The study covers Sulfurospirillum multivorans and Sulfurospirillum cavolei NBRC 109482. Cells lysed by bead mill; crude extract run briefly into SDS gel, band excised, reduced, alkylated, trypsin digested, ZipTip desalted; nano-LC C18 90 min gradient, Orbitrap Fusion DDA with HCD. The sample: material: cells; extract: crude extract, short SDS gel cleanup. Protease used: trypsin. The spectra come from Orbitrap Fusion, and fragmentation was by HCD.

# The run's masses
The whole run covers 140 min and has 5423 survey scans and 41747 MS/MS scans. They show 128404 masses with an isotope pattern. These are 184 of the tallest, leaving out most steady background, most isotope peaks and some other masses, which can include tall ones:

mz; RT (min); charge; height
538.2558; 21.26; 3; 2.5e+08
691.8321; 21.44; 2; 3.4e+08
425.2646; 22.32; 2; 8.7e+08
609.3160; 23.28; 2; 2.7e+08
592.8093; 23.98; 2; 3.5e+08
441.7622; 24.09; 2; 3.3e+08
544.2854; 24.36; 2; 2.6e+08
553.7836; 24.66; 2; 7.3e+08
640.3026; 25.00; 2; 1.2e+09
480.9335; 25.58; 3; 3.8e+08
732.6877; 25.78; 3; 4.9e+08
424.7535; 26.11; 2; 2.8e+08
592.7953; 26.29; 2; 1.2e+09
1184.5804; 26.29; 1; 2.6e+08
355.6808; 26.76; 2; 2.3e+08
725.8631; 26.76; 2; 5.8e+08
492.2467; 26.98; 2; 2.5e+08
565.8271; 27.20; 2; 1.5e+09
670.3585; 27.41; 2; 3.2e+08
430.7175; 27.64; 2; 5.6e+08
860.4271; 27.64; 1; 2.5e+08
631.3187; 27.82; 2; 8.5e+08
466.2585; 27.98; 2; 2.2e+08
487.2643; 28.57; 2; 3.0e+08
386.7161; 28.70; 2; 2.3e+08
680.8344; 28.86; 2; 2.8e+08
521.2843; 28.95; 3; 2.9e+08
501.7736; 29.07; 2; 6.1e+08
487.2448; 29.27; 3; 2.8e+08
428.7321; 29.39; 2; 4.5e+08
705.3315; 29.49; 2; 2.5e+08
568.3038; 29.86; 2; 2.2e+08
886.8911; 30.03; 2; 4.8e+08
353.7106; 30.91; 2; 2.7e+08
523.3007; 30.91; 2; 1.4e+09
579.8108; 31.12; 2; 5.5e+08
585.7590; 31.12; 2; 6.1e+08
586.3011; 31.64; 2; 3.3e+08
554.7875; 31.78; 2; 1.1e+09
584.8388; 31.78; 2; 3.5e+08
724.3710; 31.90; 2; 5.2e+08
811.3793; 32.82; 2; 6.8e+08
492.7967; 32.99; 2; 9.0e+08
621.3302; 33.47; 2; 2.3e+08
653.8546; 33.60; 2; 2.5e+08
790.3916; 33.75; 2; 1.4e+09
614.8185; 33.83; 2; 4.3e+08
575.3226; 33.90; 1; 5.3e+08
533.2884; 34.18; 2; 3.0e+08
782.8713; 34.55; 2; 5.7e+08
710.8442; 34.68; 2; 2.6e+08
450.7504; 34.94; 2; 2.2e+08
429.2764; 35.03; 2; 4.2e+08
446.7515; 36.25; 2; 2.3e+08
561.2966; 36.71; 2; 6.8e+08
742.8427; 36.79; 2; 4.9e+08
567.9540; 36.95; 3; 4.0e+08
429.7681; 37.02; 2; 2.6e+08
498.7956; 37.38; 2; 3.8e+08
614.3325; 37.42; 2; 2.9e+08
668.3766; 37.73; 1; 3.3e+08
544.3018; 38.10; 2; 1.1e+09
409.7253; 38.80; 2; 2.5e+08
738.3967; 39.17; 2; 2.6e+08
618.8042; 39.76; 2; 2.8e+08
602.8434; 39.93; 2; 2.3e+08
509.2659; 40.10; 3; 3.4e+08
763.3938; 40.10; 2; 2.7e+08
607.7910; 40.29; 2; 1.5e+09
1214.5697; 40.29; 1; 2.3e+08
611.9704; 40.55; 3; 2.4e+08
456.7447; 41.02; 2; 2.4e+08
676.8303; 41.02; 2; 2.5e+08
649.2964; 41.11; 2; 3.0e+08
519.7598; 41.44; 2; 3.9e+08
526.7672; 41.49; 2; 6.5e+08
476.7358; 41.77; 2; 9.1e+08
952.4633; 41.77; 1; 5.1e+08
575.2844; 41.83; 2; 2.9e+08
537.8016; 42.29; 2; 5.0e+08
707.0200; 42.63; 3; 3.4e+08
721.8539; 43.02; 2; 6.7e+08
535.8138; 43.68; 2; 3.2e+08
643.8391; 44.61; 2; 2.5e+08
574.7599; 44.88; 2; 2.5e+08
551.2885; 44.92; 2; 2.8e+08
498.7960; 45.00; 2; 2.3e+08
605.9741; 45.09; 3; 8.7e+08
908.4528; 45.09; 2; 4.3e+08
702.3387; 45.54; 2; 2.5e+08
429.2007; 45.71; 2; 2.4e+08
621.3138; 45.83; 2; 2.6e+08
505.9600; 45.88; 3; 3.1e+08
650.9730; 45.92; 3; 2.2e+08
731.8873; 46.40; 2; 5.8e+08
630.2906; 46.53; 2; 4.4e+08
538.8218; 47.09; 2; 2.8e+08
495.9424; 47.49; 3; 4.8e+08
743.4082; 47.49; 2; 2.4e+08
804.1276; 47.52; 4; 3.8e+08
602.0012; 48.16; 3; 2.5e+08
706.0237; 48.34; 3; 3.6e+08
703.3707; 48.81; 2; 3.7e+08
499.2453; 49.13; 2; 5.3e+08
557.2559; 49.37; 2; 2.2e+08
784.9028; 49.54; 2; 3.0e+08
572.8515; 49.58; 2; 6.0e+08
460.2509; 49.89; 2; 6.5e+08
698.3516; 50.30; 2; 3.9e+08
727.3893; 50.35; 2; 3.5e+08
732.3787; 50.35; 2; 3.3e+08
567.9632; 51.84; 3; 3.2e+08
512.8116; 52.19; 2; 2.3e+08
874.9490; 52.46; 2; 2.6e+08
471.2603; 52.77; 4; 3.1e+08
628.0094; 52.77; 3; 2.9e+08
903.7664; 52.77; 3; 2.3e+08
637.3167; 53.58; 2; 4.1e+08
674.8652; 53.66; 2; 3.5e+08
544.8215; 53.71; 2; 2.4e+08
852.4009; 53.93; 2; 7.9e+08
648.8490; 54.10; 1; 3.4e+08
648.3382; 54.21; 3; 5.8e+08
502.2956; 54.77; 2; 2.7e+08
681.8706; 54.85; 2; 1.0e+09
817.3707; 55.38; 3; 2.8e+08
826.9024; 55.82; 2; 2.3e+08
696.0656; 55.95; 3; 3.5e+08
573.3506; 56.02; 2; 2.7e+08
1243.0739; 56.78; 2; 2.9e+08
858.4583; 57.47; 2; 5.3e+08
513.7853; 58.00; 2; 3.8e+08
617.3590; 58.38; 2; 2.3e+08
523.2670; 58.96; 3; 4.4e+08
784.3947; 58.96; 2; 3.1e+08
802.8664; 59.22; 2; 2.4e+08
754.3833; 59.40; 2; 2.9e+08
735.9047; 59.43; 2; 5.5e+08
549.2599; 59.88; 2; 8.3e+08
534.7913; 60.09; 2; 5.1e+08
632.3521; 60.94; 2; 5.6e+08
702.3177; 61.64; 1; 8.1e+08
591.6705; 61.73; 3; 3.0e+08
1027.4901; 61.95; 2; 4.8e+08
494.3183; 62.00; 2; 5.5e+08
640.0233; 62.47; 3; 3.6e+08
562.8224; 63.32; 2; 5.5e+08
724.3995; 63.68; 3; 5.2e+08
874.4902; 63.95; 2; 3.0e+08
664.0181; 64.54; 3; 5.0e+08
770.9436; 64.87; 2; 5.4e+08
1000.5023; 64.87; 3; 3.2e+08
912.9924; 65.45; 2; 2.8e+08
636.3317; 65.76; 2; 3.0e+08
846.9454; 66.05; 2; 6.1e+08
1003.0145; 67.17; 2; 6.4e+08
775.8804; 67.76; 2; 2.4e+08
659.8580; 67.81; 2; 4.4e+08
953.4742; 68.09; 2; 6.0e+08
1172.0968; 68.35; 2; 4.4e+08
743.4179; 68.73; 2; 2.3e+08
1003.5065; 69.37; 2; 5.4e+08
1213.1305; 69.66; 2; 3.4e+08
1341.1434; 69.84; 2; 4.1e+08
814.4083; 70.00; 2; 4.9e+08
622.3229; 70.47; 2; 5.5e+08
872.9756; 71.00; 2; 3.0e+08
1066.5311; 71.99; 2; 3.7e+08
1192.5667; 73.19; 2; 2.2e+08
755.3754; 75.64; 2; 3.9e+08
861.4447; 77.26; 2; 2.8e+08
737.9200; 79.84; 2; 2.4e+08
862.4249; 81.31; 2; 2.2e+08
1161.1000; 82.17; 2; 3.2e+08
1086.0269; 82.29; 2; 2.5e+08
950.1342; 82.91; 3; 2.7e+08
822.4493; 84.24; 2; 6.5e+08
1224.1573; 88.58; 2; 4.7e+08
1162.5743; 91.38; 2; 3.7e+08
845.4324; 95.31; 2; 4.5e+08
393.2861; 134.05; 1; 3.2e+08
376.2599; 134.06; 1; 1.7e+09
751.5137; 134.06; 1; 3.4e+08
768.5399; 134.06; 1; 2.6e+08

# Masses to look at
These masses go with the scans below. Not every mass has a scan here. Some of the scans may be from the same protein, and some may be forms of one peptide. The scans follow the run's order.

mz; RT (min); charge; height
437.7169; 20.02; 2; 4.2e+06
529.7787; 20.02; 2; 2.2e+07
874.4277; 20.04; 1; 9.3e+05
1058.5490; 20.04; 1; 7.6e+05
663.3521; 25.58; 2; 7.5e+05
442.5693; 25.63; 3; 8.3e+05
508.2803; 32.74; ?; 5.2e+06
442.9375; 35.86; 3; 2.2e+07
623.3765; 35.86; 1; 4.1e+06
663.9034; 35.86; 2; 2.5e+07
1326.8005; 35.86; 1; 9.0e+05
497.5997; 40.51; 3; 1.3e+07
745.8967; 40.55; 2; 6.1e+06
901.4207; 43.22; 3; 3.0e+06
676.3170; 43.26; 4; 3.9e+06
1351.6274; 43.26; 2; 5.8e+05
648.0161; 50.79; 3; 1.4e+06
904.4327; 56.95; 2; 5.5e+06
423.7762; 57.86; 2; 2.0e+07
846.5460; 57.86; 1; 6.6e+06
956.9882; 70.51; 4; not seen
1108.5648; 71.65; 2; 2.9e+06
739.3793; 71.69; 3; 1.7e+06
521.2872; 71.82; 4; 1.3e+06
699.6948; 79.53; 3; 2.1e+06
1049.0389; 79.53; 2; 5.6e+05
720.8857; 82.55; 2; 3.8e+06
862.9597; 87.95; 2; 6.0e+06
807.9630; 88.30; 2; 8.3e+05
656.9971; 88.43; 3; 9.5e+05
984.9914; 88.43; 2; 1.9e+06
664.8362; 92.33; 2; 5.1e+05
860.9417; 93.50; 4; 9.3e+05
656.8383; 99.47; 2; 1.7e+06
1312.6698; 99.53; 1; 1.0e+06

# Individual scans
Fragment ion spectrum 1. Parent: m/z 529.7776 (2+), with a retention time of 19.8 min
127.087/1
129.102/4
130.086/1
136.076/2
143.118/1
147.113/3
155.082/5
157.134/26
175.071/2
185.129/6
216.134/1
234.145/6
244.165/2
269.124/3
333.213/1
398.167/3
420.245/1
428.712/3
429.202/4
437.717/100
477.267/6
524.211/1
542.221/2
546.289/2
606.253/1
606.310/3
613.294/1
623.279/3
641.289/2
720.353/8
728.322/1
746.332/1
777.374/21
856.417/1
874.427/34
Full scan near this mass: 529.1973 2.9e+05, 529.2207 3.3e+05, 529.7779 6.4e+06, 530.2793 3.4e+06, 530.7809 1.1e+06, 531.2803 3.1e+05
What each peak is:
147.113,y(1) +K
234.145,y(2) +S
333.213,y(3) +V
420.245,y(4) +S
477.267,y(5) +G
606.310,y(6) +E
720.353,y(7) +N
777.374,y(8) +G
874.427,y(9) +P
437.717,y(9)++
185.129,b(2) +AI
129.102,y(1)-H2O
130.086,y(1)-NH3
216.134,y(2)-H2O
856.417,y(9)-H2O
428.712,y(9)-H2O++
429.202,y(9)-NH3++
157.134,a(2)
127.087,internal-PG-CO
155.082,internal-PG
269.124,internal-PGN
398.167,internal-PGNE
542.221,internal-PGNEGS
Likeliest peptide: AIPGNEGSVSK
Probability correct: 0.99
Other possibilities: none

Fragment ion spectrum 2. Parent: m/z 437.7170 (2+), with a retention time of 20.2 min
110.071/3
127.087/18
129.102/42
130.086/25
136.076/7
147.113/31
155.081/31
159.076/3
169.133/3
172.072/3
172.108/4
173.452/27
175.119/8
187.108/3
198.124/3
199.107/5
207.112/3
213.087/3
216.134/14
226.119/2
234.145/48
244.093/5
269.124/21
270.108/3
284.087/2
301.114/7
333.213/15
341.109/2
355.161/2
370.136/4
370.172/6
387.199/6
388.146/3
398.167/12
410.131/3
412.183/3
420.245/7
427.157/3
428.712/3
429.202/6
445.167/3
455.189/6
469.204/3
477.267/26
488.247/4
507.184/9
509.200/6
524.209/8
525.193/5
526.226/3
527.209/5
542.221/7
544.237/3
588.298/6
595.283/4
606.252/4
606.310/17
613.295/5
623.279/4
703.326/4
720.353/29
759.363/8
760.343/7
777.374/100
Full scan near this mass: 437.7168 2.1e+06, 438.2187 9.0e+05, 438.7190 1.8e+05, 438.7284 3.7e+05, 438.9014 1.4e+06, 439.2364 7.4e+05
Relative to scan 1, this peptide measures about 184.12 Da lighter. The two peak together, so the shorter may have broken off the longer in the ion source. The peaks in common include that scan's y(1), y(2), y(3), y(4), y(5), y(6), y(7) and y(8).
What each peak is:
147.113,y(1) +K
234.145,y(2) +S
333.213,y(3) +V
420.245,y(4) +S
477.267,y(5) +G
606.310,y(6) +E
720.353,y(7) +N
777.374,y(8) +G
155.081,b(2) +PG
269.124,b(3) +N
398.167,b(4) +E
455.189,b(5) +G
542.221,b(6) +S
129.102,y(1)-H2O
130.086,y(1)-NH3
216.134,y(2)-H2O
588.298,y(6)-H2O
703.326,y(7)-NH3
759.363,y(8)-H2O
760.343,y(8)-NH3
524.209,b(6)-H2O
525.193,b(6)-NH3
623.279,b(7)-H2O
127.087,a(2)
370.172,a(4)
428.712,precursor-H2O++
429.202,precursor-NH3++
172.072,internal-GN
187.108,internal-SV
244.093,internal-NE
301.114,internal-GNE
388.146,internal-NEGS
Likeliest peptide: PGNEGSVSK
Probability correct: 0.99
Other possibilities: none

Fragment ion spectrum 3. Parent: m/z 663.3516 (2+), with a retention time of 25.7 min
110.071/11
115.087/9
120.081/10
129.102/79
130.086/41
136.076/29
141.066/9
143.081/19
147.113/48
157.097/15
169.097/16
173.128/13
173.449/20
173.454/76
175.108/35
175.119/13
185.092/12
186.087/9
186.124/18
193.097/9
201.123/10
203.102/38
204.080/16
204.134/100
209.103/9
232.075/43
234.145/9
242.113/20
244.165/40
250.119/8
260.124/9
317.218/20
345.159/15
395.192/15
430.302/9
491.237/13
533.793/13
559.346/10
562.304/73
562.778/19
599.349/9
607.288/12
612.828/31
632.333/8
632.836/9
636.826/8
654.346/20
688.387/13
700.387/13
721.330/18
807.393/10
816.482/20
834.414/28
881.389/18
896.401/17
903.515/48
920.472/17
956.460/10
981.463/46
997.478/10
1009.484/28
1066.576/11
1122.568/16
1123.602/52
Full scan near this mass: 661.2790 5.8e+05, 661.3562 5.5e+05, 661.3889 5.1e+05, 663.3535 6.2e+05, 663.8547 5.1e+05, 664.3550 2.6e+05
What each peak is:
147.113,y(1) +K
204.134,y(2) +G
317.218,y(3) +I
430.302,y(4) +L
559.346,y(5) +E
688.387,y(6) +E
816.482,y(7) +K
903.515,y(8) +S
1066.576,y(9) +Y
533.793,y(9)++
1123.602,y(10) +G
562.304,y(10)++
612.828,y(11)++ +T
203.102,b(2) +TT
260.124,b(3) +G
896.401,b(8)
1009.484,b(9) +L
1122.568,b(10) +I
129.102,y(1)-H2O
130.086,y(1)-NH3
186.124,y(2)-H2O
185.092,b(2)-H2O
242.113,b(3)-H2O
175.108,a(2)
654.346,precursor-H2O++
136.076,imm. Y
Likeliest peptide: TTGYSKEELIGK
Probability correct: 0.99
Other possibilities: none

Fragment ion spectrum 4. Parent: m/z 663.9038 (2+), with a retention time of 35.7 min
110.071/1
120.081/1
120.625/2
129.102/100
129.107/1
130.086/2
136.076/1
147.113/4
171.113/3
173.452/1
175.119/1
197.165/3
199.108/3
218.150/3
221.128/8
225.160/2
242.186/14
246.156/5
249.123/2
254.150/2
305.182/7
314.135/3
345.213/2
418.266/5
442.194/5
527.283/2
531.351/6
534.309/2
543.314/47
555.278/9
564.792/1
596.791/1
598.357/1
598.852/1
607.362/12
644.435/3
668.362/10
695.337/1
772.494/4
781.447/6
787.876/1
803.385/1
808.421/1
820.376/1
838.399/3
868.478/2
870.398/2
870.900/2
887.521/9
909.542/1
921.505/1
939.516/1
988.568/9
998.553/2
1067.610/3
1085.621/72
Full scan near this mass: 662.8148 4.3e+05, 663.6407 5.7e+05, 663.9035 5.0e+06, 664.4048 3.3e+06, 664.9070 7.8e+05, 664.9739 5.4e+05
What each peak is:
147.113,y(1) +K
218.150,y(2) +A
305.182,y(3) +S
418.266,y(4) +I
531.351,y(5) +I
644.435,y(6) +I
772.494,y(7) +Q
887.521,y(8) +D
988.568,y(9) +T
1085.621,y(10) +P
543.314,y(10)++
607.362,y(11)++ +K
242.186,b(2) +IK
909.542,b(8)
129.102,y(1)-H2O
130.086,y(1)-NH3
1067.610,y(10)-H2O
534.309,y(10)-H2O++
598.357,y(11)-H2O++
598.852,y(11)-NH3++
225.160,b(2)-NH3
171.113,internal-PT-CO
199.108,internal-PT
314.135,internal-PTD
442.194,internal-PTDQ
555.278,internal-PTDQI
668.362,internal-PTDQII
Likeliest peptide: IKPTDQIIISAK
Probability correct: 0.99
Other possibilities: none

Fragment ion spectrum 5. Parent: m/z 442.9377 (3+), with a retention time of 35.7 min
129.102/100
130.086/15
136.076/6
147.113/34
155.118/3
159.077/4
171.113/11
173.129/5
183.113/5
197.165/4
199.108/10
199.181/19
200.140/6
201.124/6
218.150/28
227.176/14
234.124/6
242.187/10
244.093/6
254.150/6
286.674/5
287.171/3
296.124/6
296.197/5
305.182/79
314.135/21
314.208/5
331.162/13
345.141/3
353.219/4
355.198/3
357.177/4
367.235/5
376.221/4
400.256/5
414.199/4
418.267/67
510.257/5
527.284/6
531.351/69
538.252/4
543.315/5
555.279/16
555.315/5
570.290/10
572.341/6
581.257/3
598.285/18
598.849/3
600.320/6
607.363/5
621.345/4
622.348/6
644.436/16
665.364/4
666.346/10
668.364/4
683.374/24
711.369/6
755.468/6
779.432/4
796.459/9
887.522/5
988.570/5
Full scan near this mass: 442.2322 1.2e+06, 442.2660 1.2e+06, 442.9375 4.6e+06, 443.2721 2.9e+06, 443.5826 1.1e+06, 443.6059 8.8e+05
Same neutral mass as scan 4, at another charge and at about the same time. Shared peaks include that scan's y(3), y(4), y(5), y(6), y(8), y(9), y(10)++ and y(11)++.
What each peak is:
147.113,y(1) +K
218.150,y(2) +A
305.182,y(3) +S
418.267,y(4) +I
531.351,y(5) +I
644.436,y(6) +I
887.522,y(8) +DQ
988.570,y(9) +T
543.315,y(10)++ +P
607.363,y(11)++ +K
242.187,b(2) +IK
555.315,b(5) +PTD
683.374,b(6) +Q
796.459,b(7) +I
129.102,y(1)-H2O
130.086,y(1)-NH3
200.140,y(2)-H2O
201.124,y(2)-NH3
287.171,y(3)-H2O
400.256,y(4)-H2O
314.208,y(6)-NH3++
755.468,y(7)-NH3
598.849,y(11)-NH3++
665.364,b(6)-H2O
666.346,b(6)-NH3
779.432,b(7)-NH3
159.077,internal-SA
171.113,internal-PT-CO
199.108,internal-PT
199.181,internal-II-CO
227.176,internal-II
244.093,internal-DQ
296.124,internal-PTD-H2O
314.135,internal-PTD
345.141,internal-TDQ
357.177,internal-DQI
555.279,internal-PTDQI
668.364,internal-PTDQII
Likeliest peptide: IKPTDQIIISAK
Probability correct: 0.99
Other possibilities: none

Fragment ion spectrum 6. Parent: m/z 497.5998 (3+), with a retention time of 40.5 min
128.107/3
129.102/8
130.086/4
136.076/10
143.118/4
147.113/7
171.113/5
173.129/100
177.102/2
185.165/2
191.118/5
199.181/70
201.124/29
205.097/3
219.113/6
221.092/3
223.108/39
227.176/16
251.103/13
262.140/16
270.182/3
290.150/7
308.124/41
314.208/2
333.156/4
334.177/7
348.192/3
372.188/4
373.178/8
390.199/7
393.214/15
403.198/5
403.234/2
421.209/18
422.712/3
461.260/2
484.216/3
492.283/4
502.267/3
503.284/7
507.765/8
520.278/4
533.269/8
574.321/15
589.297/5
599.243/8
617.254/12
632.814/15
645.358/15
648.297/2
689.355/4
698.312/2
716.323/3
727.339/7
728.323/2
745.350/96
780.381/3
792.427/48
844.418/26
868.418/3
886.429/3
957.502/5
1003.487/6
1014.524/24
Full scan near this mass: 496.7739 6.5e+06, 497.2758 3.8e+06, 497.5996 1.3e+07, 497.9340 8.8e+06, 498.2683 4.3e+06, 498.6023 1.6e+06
What each peak is:
147.113,y(1) +K
262.140,y(2) +D
533.269,y(4) +RD
648.297,y(5) +D
745.350,y(6) +P
373.178,y(6)++
844.418,y(7) +V
422.712,y(7)++
957.502,y(8) +L
1014.524,y(9) +G
507.765,y(9)++
589.297,y(10)++ +Y
632.814,y(11)++ +S
689.355,y(12)++ +I
227.176,b(2) +II
314.208,b(3) +S
129.102,y(1)-H2O
130.086,y(1)-NH3
727.339,y(6)-H2O
728.323,y(6)-NH3
199.181,a(2)
143.118,internal-GL-CO
171.113,internal-GL
173.129,internal-IS-CO
201.124,internal-IS
221.092,internal-YG
223.108,internal-SY-CO
251.103,internal-SY
270.182,internal-GLV
308.124,internal-SYG
334.177,internal-YGL
421.209,internal-ISYG
484.216,internal-PDRD
599.243,internal-PDRDD
136.076,imm. Y
Likeliest peptide: IISYGLVPDRDDK
Probability correct: 0.99
Other possibilities: none

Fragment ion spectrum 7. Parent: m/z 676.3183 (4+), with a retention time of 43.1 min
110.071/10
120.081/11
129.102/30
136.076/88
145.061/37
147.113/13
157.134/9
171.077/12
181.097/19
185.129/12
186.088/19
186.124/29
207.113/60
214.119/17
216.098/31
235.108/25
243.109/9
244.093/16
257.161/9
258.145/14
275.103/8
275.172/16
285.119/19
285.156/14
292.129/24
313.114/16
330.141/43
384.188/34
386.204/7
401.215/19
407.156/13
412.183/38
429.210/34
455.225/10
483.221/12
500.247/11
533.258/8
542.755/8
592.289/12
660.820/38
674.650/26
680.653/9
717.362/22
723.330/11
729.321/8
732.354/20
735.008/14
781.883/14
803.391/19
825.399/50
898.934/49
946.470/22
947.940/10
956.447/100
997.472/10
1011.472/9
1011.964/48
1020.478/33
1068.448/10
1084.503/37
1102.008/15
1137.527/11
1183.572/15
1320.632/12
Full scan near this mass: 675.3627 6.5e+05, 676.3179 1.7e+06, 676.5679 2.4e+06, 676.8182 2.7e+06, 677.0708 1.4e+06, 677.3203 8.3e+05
What each peak is:
147.113,y(1) +K
275.172,y(2) +Q
533.258,y(4) +EE
732.354,y(6) +AQ
803.391,y(7) +A
997.472,y(9) +GH
1084.503,y(10) +S
542.755,y(10)++
1183.572,y(11) +V
592.289,y(11)++
1320.632,y(12) +H
660.820,y(12)++
717.362,y(13)++ +I
781.883,y(14)++ +E
825.399,y(15)++ +S
898.934,y(16)++ +F
956.447,y(17)++ +D
1020.478,y(18)++ +Q
680.653,y(18)+++
1102.008,y(19)++ +Y
735.008,y(19)+++
1137.527,y(20)++ +A
145.061,b(2) +SG
216.098,b(3) +A
330.141,b(4) +N
429.210,b(5) +V
500.247,b(6) +A
129.102,y(1)-H2O
257.161,y(2)-H2O
258.145,y(2)-NH3
386.204,y(3)-H2O
947.940,y(17)-NH3++
1011.472,y(18)-H2O++
1011.964,y(18)-NH3++
313.114,b(4)-NH3
412.183,b(5)-NH3
483.221,b(6)-NH3
401.215,a(5)
186.088,internal-AN
186.124,internal-NV-CO
207.113,internal-AY-CO
214.119,internal-NV
235.108,internal-AY
243.109,internal-GAN
244.093,internal-QD
285.156,internal-ANV
292.129,internal-YQ
407.156,internal-YQD
110.071,imm. H
120.081,imm. F
136.076,imm. Y
Likeliest peptide: SGANVAYQDFSEIHVSGHAAQEEQK
Probability correct: 0.99
Other possibilities: none

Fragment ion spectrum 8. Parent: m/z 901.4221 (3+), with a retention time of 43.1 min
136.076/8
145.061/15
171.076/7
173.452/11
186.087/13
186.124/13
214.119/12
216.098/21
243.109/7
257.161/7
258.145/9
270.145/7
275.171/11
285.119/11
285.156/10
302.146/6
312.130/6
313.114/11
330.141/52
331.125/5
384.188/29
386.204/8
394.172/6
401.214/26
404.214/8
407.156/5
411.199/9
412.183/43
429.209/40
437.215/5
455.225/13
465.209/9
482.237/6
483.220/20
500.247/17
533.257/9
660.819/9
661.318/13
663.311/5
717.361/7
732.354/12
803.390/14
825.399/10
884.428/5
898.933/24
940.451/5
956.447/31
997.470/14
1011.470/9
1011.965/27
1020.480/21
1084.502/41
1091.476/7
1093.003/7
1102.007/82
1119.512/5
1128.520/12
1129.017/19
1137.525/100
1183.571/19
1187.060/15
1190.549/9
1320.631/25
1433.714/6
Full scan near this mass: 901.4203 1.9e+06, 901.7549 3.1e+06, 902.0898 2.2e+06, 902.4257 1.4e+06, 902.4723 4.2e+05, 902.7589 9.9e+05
Same neutral mass as scan 7, in a different charge state and at about the same time. Recurring here: that scan's y(12)++, y(13)++, y(15)++, y(16)++, y(17)++, y(18)++, y(19)++ and y(20)++.
What each peak is:
275.171,y(2) +QK
404.214,y(3) +E
533.257,y(4) +E
661.318,y(5) +Q
732.354,y(6) +A
803.390,y(7) +A
940.451,y(8) +H
997.470,y(9) +G
1084.502,y(10) +S
1183.571,y(11) +V
1320.631,y(12) +H
660.819,y(12)++
1433.714,y(13) +I
717.361,y(13)++
825.399,y(15)++ +SE
898.933,y(16)++ +F
956.447,y(17)++ +D
1020.480,y(18)++ +Q
1102.007,y(19)++ +Y
1137.525,y(20)++ +A
1187.060,y(21)++ +V
145.061,b(2) +SG
216.098,b(3) +A
330.141,b(4) +N
429.209,b(5) +V
500.247,b(6) +A
663.311,b(7) +Y
257.161,y(2)-H2O
258.145,y(2)-NH3
386.204,y(3)-H2O
1011.470,y(18)-H2O++
1011.965,y(18)-NH3++
1093.003,y(19)-H2O++
1128.520,y(20)-H2O++
1129.017,y(20)-NH3++
312.130,b(4)-H2O
313.114,b(4)-NH3
411.199,b(5)-H2O
412.183,b(5)-NH3
482.237,b(6)-H2O
483.220,b(6)-NH3
302.146,a(4)
401.214,a(5)
186.087,internal-AN
186.124,internal-NV-CO
214.119,internal-NV
243.109,internal-GAN
285.156,internal-ANV
407.156,internal-YQD
136.076,imm. Y
Likeliest peptide: SGANVAYQDFSEIHVSGHAAQEEQK
Probability correct: 0.99
Other possibilities: none

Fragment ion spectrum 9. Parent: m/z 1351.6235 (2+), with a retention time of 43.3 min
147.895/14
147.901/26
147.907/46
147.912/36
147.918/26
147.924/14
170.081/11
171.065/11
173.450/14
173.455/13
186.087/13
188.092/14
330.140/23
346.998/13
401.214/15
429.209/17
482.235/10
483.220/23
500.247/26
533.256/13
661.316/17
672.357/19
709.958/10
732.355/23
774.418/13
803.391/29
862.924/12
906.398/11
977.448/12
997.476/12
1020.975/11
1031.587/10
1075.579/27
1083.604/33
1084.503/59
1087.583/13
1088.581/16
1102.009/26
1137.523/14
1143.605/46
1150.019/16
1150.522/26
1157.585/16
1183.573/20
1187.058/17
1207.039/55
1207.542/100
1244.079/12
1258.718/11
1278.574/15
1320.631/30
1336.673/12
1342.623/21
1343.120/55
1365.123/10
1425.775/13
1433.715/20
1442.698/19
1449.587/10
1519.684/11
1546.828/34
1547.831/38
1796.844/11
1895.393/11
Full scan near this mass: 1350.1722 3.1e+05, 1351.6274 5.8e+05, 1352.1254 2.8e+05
The same neutral mass as scan 7, in a different charge state and at about the same time. Recurring here: scan 7's y(6), y(7), y(9), y(10), y(11), y(12), y(19)++ and y(20)++.
What each peak is:
533.256,y(4)
661.316,y(5) +Q
732.355,y(6) +A
803.391,y(7) +A
997.476,y(9) +GH
1084.503,y(10) +S
1183.573,y(11) +V
1320.631,y(12) +H
1433.715,y(13) +I
1796.844,y(16) +FSE
1102.009,y(19)++ +YQD
1137.523,y(20)++ +A
1187.058,y(21)++ +V
1244.079,y(22)++ +N
330.140,b(4)
429.209,b(5) +V
500.247,b(6) +A
906.398,b(9) +YQD
1519.684,b(14)
1150.019,b(22)++
1278.574,b(24)++ +EQ
482.235,b(6)-H2O
483.220,b(6)-NH3
977.448,b(19)-NH3++
401.214,a(5)
1342.623,precursor-H2O++
1343.120,precursor-NH3++
1150.522,b(22)++ 13C
Likeliest peptide: SGANVAYQDFSEIHVSGHAAQEEQK
Probability correct: 0.99
Other possibilities: none

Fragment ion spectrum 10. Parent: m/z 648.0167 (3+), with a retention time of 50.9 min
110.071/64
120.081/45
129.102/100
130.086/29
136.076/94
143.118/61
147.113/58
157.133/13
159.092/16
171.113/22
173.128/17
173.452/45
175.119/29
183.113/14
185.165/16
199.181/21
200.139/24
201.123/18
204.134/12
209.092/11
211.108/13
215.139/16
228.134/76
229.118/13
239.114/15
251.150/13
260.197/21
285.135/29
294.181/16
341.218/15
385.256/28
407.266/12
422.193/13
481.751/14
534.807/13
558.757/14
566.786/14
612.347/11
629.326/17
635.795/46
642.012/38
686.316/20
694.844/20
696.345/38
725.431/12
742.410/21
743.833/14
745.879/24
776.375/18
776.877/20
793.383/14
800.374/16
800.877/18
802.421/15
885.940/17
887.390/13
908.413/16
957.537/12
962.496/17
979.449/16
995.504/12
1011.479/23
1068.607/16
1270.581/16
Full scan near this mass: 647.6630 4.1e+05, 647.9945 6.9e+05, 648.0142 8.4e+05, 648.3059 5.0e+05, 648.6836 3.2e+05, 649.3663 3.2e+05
What each peak is:
147.113,y(1) +K
260.197,y(2) +I
995.504,y(8)
566.786,y(9)++ +H
696.345,y(12)++ +TSA
745.879,y(13)++ +V
802.421,y(14)++ +L
129.102,y(1)-H2O
130.086,y(1)-NH3
209.092,b(2)-NH3
694.844,b(13)-H2O++
776.375,b(14)-H2O++
642.012,precursor-H2O+++
110.071,imm. H
136.076,imm. Y
776.877,b(14)-H2O++ 13C
Likeliest peptide: QPILVTSAHNESEYLIK
Probability correct: 0.90
Other possibilities: none

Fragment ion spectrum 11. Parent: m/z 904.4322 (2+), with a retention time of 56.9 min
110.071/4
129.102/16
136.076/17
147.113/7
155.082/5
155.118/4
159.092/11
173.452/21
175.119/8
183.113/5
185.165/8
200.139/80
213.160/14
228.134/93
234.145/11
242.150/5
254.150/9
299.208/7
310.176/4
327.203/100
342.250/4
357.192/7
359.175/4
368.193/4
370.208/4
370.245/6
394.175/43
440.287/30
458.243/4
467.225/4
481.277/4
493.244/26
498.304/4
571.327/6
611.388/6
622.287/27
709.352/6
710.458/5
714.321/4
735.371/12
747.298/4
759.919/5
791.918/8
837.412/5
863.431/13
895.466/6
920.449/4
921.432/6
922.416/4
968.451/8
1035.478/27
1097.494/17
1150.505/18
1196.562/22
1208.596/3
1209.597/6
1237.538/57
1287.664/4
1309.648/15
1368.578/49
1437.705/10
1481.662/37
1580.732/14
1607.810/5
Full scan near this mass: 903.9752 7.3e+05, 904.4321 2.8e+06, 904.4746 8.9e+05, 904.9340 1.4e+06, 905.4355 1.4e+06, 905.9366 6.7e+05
What each peak is:
147.113,y(1) +K
234.145,y(2) +S
394.175,y(3) +C[Carbamidomethyl]
493.244,y(4) +V
622.287,y(5) +E
735.371,y(6) +I
863.431,y(7) +Q
1035.478,y(9) +GD
1150.505,y(10) +D
1237.538,y(11) +S
1368.578,y(12) +M
1481.662,y(13) +L
1580.732,y(14) +V
228.134,b(2) +NI
327.203,b(3) +V
440.287,b(4) +L
571.327,b(5) +M
129.102,y(1)-H2O
310.176,b(3)-NH3
200.139,a(2)
299.208,a(3)
185.165,internal-IV-CO
213.160,internal-IV
242.150,internal-QI
Likeliest peptide: NIVLMSDGDQIEVC[Carbamidomethyl]SK
Probability correct: 0.99
Other possibilities: none
Further peaks fit a co-eluting peptide: KAGLQIVEMQELYER [z=2] - y(1) 175.119, b(4) 370.245, y(3) 467.225, b(5) 498.304, b(6) 611.388, y(5) 709.352, b(7) 710.458, y(6) 837.412, y(7) 968.451, y(8) 1097.494, y(9) 1196.562, y(10) 1309.648, y(11) 1437.705, y(13) 1607.810

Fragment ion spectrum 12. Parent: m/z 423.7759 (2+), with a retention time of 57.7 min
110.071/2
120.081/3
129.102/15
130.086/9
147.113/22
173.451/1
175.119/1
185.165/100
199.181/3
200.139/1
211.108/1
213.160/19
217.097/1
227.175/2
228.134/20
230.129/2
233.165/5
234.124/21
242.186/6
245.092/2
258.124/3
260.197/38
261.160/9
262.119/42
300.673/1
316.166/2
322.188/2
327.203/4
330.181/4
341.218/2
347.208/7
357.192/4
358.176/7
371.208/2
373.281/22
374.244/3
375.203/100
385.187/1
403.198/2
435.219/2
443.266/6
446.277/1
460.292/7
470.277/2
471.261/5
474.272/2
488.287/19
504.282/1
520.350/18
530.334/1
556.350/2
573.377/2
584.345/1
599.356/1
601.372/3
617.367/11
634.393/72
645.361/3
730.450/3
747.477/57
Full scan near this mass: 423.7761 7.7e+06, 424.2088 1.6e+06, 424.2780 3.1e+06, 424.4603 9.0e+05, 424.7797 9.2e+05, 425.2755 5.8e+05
What each peak is:
147.113,y(1) +K
260.197,y(2) +L
373.281,y(3) +L
520.350,y(4) +F
634.393,y(5) +N
747.477,y(6) +L
374.244,y(6)++
213.160,b(2) +VL
327.203,b(3) +N
474.272,b(4) +F
129.102,y(1)-H2O
130.086,y(1)-NH3
242.186,y(2)-H2O
617.367,y(5)-NH3
730.450,y(6)-NH3
185.165,a(2)
446.277,a(4)
199.181,internal-LL-CO
200.139,internal-LN-CO
227.175,internal-LL
228.134,internal-LN
233.165,internal-FL-CO
234.124,internal-NF-CO
261.160,internal-FL
262.119,internal-NF
375.203,internal-LNF
488.287,internal-LNFL
120.081,imm. F
Likeliest peptide: VLNFLLK
Probability correct: 0.99
Other possibilities: none

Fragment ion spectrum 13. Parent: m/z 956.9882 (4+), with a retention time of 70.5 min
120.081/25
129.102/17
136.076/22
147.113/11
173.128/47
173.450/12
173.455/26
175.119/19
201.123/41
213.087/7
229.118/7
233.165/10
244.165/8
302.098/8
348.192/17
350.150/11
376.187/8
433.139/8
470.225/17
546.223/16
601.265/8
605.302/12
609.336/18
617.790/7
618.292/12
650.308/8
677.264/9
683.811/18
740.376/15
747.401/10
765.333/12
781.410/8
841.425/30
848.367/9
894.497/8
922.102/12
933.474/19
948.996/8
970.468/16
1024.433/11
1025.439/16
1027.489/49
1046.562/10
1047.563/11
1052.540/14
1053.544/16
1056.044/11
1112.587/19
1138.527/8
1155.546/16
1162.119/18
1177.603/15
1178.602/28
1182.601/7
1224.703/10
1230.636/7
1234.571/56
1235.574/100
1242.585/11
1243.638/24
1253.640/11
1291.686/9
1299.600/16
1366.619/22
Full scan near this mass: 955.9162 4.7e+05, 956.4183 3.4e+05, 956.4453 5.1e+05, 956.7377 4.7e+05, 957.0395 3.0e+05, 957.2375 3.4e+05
What each peak is:
175.119,y(1) +R
609.336,y(5)
740.376,y(6) +M
841.425,y(7) +T
970.468,y(8) +E
1027.489,y(9) +G
1155.546,y(10) +Q
1242.585,y(11) +S
1299.600,y(12) +G
650.308,y(12)++
201.123,b(2) +SI
348.192,b(3) +F
1056.044,b(18)++
1112.587,b(19)++ +I
1162.119,b(20)++ +V
1291.686,b(23)++ +TTG
1138.527,y(10)-NH3
1182.601,y(22)-NH3++
173.128,a(2)
213.087,internal-DP
229.118,internal-ID
376.187,internal-FID
120.081,imm. F
136.076,imm. Y
Likeliest peptide: SIFIDPHEVNKYPDKDVLIVTTGSQGETMSALYR isolated at M+1
Probability correct: 0.90
Other possibilities: none

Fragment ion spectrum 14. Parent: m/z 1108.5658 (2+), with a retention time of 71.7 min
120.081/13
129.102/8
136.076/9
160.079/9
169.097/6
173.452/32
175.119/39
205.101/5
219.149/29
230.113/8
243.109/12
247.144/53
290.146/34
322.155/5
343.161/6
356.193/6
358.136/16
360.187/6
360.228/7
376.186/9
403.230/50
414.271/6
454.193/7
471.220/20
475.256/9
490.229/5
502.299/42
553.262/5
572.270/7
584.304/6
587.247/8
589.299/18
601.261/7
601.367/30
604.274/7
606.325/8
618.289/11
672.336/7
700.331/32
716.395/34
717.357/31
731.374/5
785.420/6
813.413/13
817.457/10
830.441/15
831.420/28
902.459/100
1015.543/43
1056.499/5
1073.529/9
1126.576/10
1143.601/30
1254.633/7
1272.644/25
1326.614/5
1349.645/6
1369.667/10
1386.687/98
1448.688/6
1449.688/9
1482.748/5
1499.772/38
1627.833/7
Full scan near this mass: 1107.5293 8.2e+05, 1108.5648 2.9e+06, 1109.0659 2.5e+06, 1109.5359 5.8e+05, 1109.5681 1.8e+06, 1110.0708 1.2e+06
What each peak is:
175.119,y(1) +R
290.146,y(2) +D
403.230,y(3) +I
502.299,y(4) +V
601.367,y(5) +V
716.395,y(6) +D
831.420,y(7) +D
902.459,y(8) +A
1015.543,y(9) +I
1143.601,y(10) +Q
1272.644,y(11) +E
1386.687,y(12) +N
1499.772,y(13) +I
1627.833,y(14) +Q
247.144,b(2) +VF
360.228,b(3) +I
475.256,b(4) +D
589.299,b(5) +N
717.357,b(6) +Q
830.441,b(7) +I
1073.529,b(9) +NE
1126.576,y(10)-NH3
1254.633,y(11)-H2O
1369.667,y(12)-NH3
572.270,b(5)-NH3
700.331,b(6)-NH3
813.413,b(7)-NH3
1056.499,b(9)-NH3
219.149,a(2)
243.109,internal-NQ
343.161,internal-IDN
356.193,internal-NQI
358.136,internal-DNQ
376.186,internal-FID
471.220,internal-IDNQ
490.229,internal-FIDN
120.081,imm. F
Likeliest peptide: VFIDNQINEQIADDVVIDR
Probability correct: 0.99
Other possibilities: none

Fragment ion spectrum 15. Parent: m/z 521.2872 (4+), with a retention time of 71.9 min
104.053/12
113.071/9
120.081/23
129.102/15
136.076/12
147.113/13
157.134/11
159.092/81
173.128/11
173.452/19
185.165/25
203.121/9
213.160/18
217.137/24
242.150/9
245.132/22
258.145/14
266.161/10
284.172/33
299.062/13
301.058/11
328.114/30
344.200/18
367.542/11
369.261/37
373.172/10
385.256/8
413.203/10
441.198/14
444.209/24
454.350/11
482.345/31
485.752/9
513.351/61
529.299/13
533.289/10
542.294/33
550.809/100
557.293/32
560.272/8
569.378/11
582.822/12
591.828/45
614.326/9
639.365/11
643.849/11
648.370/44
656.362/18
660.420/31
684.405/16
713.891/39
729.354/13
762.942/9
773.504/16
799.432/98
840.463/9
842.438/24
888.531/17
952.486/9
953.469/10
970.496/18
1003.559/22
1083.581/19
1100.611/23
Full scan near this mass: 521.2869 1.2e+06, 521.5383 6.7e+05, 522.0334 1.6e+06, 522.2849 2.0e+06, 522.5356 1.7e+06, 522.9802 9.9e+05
What each peak is:
147.113,y(1) +K
284.172,y(2) +H
614.326,y(5) +KSD
729.354,y(6) +D
842.438,y(7) +L
970.496,y(8) +Q
485.752,y(8)++
1083.581,y(9) +I
542.294,y(9)++
591.828,y(10)++ +V
648.370,y(11)++ +L
713.891,y(12)++ +M
444.209,b(5)
557.293,b(6) +L
656.362,b(7) +V
129.102,y(1)-H2O
266.161,y(2)-H2O
952.486,y(8)-H2O
953.469,y(8)-NH3
533.289,y(9)-H2O++
582.822,y(10)-H2O++
639.365,y(11)-H2O++
157.134,a(2)
529.299,a(6)
258.145,internal-SGL
344.200,internal-LVM
373.172,internal-DSGL
104.053,imm. M
Likeliest peptide: LADSGLVMLVIQLDKSDHK
Probability correct: 0.99
Other possibilities: none

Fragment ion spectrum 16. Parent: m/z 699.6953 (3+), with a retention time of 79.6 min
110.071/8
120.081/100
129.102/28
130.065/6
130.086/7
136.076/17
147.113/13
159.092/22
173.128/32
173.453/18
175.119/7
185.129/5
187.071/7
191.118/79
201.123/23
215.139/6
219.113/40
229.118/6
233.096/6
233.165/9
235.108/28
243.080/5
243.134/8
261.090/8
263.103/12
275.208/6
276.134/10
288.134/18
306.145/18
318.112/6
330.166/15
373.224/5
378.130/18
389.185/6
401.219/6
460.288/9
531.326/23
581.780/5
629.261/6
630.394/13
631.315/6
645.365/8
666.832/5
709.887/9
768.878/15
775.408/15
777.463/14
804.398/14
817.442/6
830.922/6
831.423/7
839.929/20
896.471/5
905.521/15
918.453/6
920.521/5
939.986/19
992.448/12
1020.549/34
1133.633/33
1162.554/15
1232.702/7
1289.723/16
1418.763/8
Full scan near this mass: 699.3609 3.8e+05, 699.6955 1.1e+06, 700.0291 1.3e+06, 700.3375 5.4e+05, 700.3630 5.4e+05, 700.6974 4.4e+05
What each peak is:
147.113,y(1) +K
275.208,y(2) +K
460.288,y(4) +NA
531.326,y(5) +A
630.394,y(6) +V
777.463,y(7) +F
905.521,y(8) +Q
1020.549,y(9) +D
1133.633,y(10) +I
1232.702,y(11) +V
1289.723,y(12) +G
645.365,y(12)++
1418.763,y(13) +E
709.887,y(13)++
775.408,y(14)++ +M
839.929,y(15)++ +E
896.471,y(16)++ +I
939.986,y(17)++ +S
219.113,b(2) +AF
306.145,b(3) +S
129.102,y(1)-H2O
130.086,y(1)-NH3
830.922,y(15)-H2O++
288.134,b(3)-H2O
401.219,b(4)-H2O
191.118,a(2)
173.128,internal-SI-CO
187.071,internal-EG
201.123,internal-SI
215.139,internal-IE-CO
229.118,internal-ID
233.096,internal-EM-CO
235.108,internal-FS
243.080,internal-EM-H2O
243.134,internal-IE
261.090,internal-EM
276.134,internal-QF
318.112,internal-MEG
330.166,internal-SIE
120.081,imm. F
831.423,y(15)-H2O++ 13C
Likeliest peptide: AFSIEMEGVIDQFVANAKK
Probability correct: 0.99
Other possibilities: none

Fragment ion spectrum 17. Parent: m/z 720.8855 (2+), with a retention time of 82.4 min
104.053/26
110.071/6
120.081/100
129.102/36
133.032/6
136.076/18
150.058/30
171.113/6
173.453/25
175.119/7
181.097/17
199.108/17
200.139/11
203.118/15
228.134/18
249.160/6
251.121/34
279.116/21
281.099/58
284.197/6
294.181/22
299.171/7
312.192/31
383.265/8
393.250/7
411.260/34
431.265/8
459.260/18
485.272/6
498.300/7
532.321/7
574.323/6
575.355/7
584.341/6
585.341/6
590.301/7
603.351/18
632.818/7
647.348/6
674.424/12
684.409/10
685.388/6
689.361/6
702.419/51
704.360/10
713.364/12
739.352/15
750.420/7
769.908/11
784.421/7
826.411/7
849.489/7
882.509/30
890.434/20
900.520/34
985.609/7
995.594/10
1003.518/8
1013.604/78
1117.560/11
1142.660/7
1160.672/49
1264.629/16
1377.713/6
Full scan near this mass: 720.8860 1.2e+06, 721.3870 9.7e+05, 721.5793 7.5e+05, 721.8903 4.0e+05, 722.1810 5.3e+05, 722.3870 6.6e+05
What each peak is:
150.058,y(1) +M
281.099,y(2) +M
739.352,y(6)
603.351,b(5)
702.419,b(6) +V
900.520,b(8) +PT
1013.604,b(9) +I
1160.672,b(10) +F
585.341,b(5)-H2O
684.409,b(6)-H2O
685.388,b(6)-NH3
882.509,b(8)-H2O
995.594,b(9)-H2O
498.300,b(9)-H2O++
1142.660,b(10)-H2O
575.355,a(5)
674.424,a(6)
985.609,a(9)
171.113,internal-PT-CO
181.097,internal-PT-H2O
199.108,internal-PT
251.121,internal-FM-CO
279.116,internal-FM
294.181,internal-PTI-H2O
312.192,internal-PTI
411.260,internal-PTIV
459.260,internal-PTIF
590.301,internal-PTIFM
104.053,imm. M
120.081,imm. F
136.076,imm. Y
Likeliest peptide: KYPTIVPTIFMM
Probability correct: 0.99
Other possibilities: none

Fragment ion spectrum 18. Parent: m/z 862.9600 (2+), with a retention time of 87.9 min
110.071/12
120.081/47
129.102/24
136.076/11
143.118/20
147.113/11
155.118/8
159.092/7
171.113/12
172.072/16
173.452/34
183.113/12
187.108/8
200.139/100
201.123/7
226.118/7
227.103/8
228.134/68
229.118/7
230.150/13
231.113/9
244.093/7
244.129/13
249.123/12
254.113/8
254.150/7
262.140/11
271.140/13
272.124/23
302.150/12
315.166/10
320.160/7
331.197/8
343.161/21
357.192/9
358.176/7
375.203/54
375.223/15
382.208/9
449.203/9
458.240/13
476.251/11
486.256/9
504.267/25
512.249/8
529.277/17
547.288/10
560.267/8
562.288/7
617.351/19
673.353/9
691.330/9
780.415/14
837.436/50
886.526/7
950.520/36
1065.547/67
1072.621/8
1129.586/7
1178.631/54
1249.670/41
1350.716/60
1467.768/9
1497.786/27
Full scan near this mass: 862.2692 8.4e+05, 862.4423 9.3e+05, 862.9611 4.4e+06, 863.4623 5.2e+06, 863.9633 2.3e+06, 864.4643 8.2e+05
What each peak is:
147.113,y(1) +K
262.140,y(2) +D
375.223,y(3) +L
504.267,y(4) +E
617.351,y(5) +I
780.415,y(6) +Y
837.436,y(7) +G
950.520,y(8) +L
1065.547,y(9) +D
1178.631,y(10) +I
1249.670,y(11) +A
1497.786,y(13) +FT
228.134,b(2) +NL
375.203,b(3) +F
476.251,b(4) +T
547.288,b(5) +A
129.102,y(1)-H2O
244.129,y(2)-H2O
486.256,y(4)-H2O
357.192,b(3)-H2O
358.176,b(3)-NH3
458.240,b(4)-H2O
529.277,b(5)-H2O
200.139,a(2)
143.118,internal-LG-CO
171.113,internal-LG
201.123,internal-ID-CO
229.118,internal-ID
231.113,internal-FT-H2O
249.123,internal-FT
302.150,internal-FTA-H2O
320.160,internal-FTA
449.203,internal-DLGY
120.081,imm. F
136.076,imm. Y
Likeliest peptide: NLFTAIDLGYIELDK
Probability correct: 0.99
Other possibilities: none

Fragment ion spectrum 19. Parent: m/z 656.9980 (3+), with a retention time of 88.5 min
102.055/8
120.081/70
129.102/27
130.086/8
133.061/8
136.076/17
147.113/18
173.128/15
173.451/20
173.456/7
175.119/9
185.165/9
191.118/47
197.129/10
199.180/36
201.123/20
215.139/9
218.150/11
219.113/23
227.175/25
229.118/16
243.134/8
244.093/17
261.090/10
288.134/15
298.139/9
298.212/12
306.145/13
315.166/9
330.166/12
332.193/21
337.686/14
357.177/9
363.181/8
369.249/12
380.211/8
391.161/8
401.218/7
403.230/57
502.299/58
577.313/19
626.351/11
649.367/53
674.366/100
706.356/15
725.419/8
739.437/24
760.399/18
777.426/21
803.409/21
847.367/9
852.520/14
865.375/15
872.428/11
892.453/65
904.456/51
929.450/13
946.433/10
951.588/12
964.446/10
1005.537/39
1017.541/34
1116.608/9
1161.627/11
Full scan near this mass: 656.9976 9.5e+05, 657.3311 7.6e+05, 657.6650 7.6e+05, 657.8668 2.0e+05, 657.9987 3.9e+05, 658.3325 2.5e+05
Compared with scan 16, the neutral mass is about 128.09 Da lighter. Recurring here: scan 16's b(2), b(3) and y(1). Moved by the same mass: scan 16's y(4) to 332.193 (y(3) here), y(5) to 403.230 (y(4) here), y(6) to 502.299 (y(5) here), y(7) to 649.367 (y(6) here), y(8) to 777.426 (y(7) here).
What each peak is:
147.113,y(1) +K
218.150,y(2) +A
332.193,y(3) +N
403.230,y(4) +A
502.299,y(5) +V
649.367,y(6) +F
777.426,y(7) +Q
892.453,y(8) +D
1005.537,y(9) +I
1161.627,y(11) +GV
219.113,b(2) +AF
306.145,b(3) +S
865.375,b(8)
964.446,b(9) +V
129.102,y(1)-H2O
130.086,y(1)-NH3
201.123,y(2)-NH3
315.166,y(3)-NH3
760.399,y(7)-NH3
288.134,b(3)-H2O
401.218,b(4)-H2O
847.367,b(8)-H2O
946.433,b(9)-H2O
191.118,a(2)
215.139,internal-IE-CO
229.118,internal-ID
243.134,internal-IE
244.093,internal-DQ
261.090,internal-EM
330.166,internal-SIE
357.177,internal-IDQ
391.161,internal-DQF
102.055,imm. E
120.081,imm. F
Likeliest peptide: AFSIEMEGVIDQFVANAK
Probability correct: 0.99
Other possibilities: none
Further peaks fit a co-eluting peptide: LLAALGAELVLTEPTLGMR [z=3] - y(1) 175.119, b(2) 227.175, b(3) 298.212, y(3) 363.181, b(4) 369.249, y(5) 577.313, y(6) 674.366, b(8) 739.437, y(7) 803.409, b(9) 852.520, y(8) 904.456, b(10) 951.588, y(9) 1017.541, y(10) 1116.608

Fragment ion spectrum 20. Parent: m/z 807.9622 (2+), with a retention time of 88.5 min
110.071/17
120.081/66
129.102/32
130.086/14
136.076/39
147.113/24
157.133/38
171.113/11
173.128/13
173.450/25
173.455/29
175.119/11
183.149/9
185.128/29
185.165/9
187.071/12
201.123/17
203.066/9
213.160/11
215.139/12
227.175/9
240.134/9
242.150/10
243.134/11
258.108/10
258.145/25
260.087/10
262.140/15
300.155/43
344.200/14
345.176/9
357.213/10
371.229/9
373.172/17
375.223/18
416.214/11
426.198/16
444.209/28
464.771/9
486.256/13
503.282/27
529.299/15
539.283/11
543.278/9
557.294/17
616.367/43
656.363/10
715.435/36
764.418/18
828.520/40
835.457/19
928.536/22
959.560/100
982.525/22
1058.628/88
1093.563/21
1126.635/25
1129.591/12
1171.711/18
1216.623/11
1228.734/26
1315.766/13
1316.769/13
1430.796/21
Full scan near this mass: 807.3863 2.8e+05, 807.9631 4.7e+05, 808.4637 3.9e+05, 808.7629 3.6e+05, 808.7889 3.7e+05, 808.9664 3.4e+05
Against scan 15, this peptide measures about 467.21 Da lighter. Shared peaks include that scan's b(5), b(6), b(7) and y(1). Moved by the same mass: scan 15's y(6) to 262.140 (y(2) here), y(7) to 375.223 (y(3) here), y(8) to 503.282 (y(4) here), y(9) to 616.367 (y(5) here).
What each peak is:
147.113,y(1) +K
262.140,y(2) +D
375.223,y(3) +L
503.282,y(4) +Q
616.367,y(5) +I
715.435,y(6) +V
828.520,y(7) +L
959.560,y(8) +M
1058.628,y(9) +V
1171.711,y(10) +L
1228.734,y(11) +G
1315.766,y(12) +S
1430.796,y(13) +D
185.128,b(2) +LA
300.155,b(3) +D
444.209,b(5) +SG
557.294,b(6) +L
656.363,b(7) +V
129.102,y(1)-H2O
130.086,y(1)-NH3
357.213,y(3)-H2O
486.256,y(4)-NH3
426.198,b(5)-H2O
539.283,b(6)-H2O
157.133,a(2)
416.214,a(5)
529.299,a(6)
171.113,internal-GL
185.165,internal-LV-CO
187.071,internal-AD
203.066,internal-DS
213.160,internal-LV
240.134,internal-SGL-H2O
242.150,internal-IQ
258.145,internal-SGL
260.087,internal-DSG
344.200,internal-LVM
373.172,internal-DSGL
1316.769,y(12) 13C
Likeliest peptide: LADSGLVMLVIQLDK
Probability correct: 0.99
Other possibilities: none

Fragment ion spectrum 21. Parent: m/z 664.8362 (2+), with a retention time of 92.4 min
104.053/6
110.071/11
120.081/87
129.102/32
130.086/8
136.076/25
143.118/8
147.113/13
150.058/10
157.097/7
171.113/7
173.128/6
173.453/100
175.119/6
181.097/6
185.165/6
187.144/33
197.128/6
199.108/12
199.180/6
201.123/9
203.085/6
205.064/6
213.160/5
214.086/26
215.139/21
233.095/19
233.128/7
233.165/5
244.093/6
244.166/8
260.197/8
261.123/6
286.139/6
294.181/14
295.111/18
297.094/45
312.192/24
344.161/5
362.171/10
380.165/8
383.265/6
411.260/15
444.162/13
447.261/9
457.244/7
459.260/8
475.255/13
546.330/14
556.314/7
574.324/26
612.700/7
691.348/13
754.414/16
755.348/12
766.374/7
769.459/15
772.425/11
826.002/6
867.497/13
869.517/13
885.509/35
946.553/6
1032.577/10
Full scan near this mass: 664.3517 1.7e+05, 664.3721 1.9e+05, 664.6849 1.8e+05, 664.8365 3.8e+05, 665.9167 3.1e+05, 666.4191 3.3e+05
What each peak is:
150.058,y(1) +M
297.094,y(2) +M[Oxidation]
444.162,y(3) +F
755.348,y(6) +PTI
261.123,b(2) +YP
362.171,b(3) +T
475.255,b(4) +I
574.324,b(5) +V
772.425,b(7) +PT
885.509,b(8) +I
1032.577,b(9) +F
233.095,y(2)-CH4SO
380.165,y(3)-CH4SO
691.348,y(6)-CH4SO
344.161,b(3)-H2O
457.244,b(4)-H2O
556.314,b(5)-H2O
754.414,b(7)-H2O
867.497,b(8)-H2O
233.128,a(2)
447.261,a(4)
546.330,a(5)
294.181,internal-PTI-H2O
312.192,internal-PTI
411.260,internal-PTIV
459.260,internal-PTIF
104.053,imm. M
120.081,imm. F
136.076,imm. Y
Likeliest peptide: YPTIVPTIFM[Oxidation]M
Probability correct: 0.95
Other possibilities: none

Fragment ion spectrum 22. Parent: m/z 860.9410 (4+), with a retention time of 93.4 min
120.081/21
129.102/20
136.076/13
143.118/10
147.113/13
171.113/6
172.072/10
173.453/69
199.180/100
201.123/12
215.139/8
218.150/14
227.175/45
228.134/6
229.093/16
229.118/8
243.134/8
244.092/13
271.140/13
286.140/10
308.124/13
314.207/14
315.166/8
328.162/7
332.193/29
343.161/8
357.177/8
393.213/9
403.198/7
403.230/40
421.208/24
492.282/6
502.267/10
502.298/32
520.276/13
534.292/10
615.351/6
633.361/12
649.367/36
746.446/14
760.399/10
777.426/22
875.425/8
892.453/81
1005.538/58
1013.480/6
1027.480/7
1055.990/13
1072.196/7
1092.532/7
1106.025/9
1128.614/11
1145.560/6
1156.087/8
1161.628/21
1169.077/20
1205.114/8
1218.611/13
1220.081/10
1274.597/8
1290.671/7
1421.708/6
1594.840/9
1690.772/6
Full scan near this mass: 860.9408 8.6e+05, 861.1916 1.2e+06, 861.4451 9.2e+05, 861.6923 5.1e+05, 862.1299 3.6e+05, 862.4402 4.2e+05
Relative to scan 19, the neutral mass is about 1471.76 Da heavier. Shared peaks include scan 19's y(3), y(4), y(5), y(6), y(7), y(8), y(9) and y(11).
What each peak is:
147.113,y(1) +K
218.150,y(2) +A
332.193,y(3) +N
403.230,y(4) +A
502.298,y(5) +V
649.367,y(6) +F
777.426,y(7) +Q
892.453,y(8) +D
1005.538,y(9) +I
1161.628,y(11) +GV
1290.671,y(12) +E
1421.708,y(13) +M
1072.196,y(29)+++
227.175,b(2) +II
314.207,b(3) +S
534.292,b(5) +YG
746.446,b(7) +LV
1169.077,b(21)++
1218.611,b(22)++ +V
129.102,y(1)-H2O
201.123,y(2)-NH3
315.166,y(3)-NH3
760.399,y(7)-NH3
875.425,y(8)-NH3
199.180,a(2)
143.118,internal-GL-CO
171.113,internal-GL
215.139,internal-IE-CO
229.118,internal-ID
243.134,internal-IE
244.092,internal-DQ
286.140,internal-EGV
308.124,internal-SYG
357.177,internal-IDQ
421.208,internal-ISYG
120.081,imm. F
136.076,imm. Y
Likeliest peptide: IISYGLVPDRDDKAFSIEMEGVIDQFVANAK
Probability correct: 0.90
Other possibilities: IISYGVLPDRDDKAFSIEMEGVIDQFVANAK [0.10]
Two adjacent residues could be the other way round.

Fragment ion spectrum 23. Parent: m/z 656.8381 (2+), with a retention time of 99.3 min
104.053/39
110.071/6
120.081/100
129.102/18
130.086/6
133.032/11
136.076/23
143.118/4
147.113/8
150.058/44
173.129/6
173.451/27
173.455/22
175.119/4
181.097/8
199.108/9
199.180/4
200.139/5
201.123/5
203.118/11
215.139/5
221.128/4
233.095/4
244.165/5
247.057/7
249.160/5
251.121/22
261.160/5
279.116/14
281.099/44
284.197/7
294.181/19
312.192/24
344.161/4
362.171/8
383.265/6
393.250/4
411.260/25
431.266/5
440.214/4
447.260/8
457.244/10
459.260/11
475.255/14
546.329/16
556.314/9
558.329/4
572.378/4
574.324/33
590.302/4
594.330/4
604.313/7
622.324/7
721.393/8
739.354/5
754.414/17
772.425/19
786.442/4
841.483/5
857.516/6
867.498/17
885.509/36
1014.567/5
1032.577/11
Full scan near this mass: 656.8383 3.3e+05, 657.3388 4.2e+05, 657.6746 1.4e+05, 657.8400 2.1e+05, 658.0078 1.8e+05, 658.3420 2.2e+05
Against scan 21, this peptide measures about 16.00 Da lighter. Shared peaks include that scan's b(3), b(4), b(5), b(7), b(8), b(9) and y(1). Shifted by that mass: scan 21's y(2) to 281.099, y(6) to 739.354.
What each peak is:
150.058,y(1) +M
281.099,y(2) +M
739.354,y(6)
362.171,b(3) +YPT
475.255,b(4) +I
574.324,b(5) +V
772.425,b(7) +PT
885.509,b(8) +I
1032.577,b(9) +F
344.161,b(3)-H2O
457.244,b(4)-H2O
556.314,b(5)-H2O
754.414,b(7)-H2O
867.498,b(8)-H2O
1014.567,b(9)-H2O
447.260,a(4)
546.329,a(5)
857.516,a(8)
181.097,internal-PT-H2O
199.108,internal-PT
215.139,internal-TI
251.121,internal-FM-CO
261.160,internal-IF
279.116,internal-FM
294.181,internal-PTI-H2O
312.192,internal-PTI
411.260,internal-PTIV
459.260,internal-PTIF
590.302,internal-PTIFM
104.053,imm. M
120.081,imm. F
136.076,imm. Y
Likeliest peptide: YPTIVPTIFMM
Probability correct: 0.99
Other possibilities: none

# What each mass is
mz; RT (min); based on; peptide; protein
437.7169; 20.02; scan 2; PGNEGSVSK; rnj
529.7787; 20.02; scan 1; AIPGNEGSVSK; rnj
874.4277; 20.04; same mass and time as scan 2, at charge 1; PGNEGSVSK; rnj
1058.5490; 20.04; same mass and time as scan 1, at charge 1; AIPGNEGSVSK; rnj
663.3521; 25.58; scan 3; TTGYSKEELIGK; Sensory box/GGDEF domain protein (A0AA86AKY3)
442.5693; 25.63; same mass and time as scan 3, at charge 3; TTGYSKEELIGK; Sensory box/GGDEF domain protein (A0AA86AKY3)
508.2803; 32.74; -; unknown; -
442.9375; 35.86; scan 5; IKPTDQIIISAK; rnj
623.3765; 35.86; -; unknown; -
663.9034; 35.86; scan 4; IKPTDQIIISAK; rnj
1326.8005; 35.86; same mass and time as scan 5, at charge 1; IKPTDQIIISAK; rnj
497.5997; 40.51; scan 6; IISYGLVPDRDDK; rnj
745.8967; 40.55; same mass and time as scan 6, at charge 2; IISYGLVPDRDDK; rnj
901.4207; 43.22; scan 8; SGANVAYQDFSEIHVSGHAAQEEQK; rnj
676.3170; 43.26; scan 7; SGANVAYQDFSEIHVSGHAAQEEQK; rnj
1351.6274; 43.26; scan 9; SGANVAYQDFSEIHVSGHAAQEEQK; rnj
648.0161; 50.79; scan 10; QPILVTSAHNESEYLIK; Sensory box/GGDEF domain protein (A0AA86AKY3)
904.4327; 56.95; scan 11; NIVLMSDGDQIEVC[Carbamidomethyl]SK; rnj
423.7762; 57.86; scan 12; VLNFLLK; rnj
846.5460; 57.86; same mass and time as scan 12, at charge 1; VLNFLLK; rnj
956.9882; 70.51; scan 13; SIFIDPHEVNKYPDKDVLIVTTGSQGETMSALYR isolated at M+1; rnj
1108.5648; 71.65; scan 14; VFIDNQINEQIADDVVIDR; rnj
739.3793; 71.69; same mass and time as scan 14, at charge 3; VFIDNQINEQIADDVVIDR; rnj
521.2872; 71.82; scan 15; LADSGLVMLVIQLDKSDHK; rnj
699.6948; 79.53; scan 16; AFSIEMEGVIDQFVANAKK; rnj
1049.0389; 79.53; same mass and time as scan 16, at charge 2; AFSIEMEGVIDQFVANAKK; rnj
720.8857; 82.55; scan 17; KYPTIVPTIFMM; rnj
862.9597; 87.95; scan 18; NLFTAIDLGYIELDK; rnj
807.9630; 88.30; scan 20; LADSGLVMLVIQLDK; rnj
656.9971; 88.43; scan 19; AFSIEMEGVIDQFVANAK; rnj
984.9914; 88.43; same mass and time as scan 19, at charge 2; AFSIEMEGVIDQFVANAK; rnj
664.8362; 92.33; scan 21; YPTIVPTIFM[Oxidation]M; rnj
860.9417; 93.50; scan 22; IISYGLVPDRDDKAFSIEMEGVIDQFVANAK; rnj
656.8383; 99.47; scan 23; YPTIVPTIFMM; rnj
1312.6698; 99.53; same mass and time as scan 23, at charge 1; YPTIVPTIFMM; rnj

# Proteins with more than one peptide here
- Scans 1, 2, 4, 5, 6, 7, 8, 9, 11, 12, 13, 14, 15, 16, 17, 18, 19, 20, 21, 22 and 23: 17 peptides of Ribonuclease J (rnj, A0AA86DYG5). These scans cover residues 334-382, 393-447, 484-499, 512-530, 533-551, 558-589 and 616-627 of its 627 residues.
- Scans 3 and 10: 2 peptides of Sensory box/GGDEF domain protein (SMUL_1133, A0AA86AKY3). These scans cover residues 87-103 and 203-214 of its 429 residues.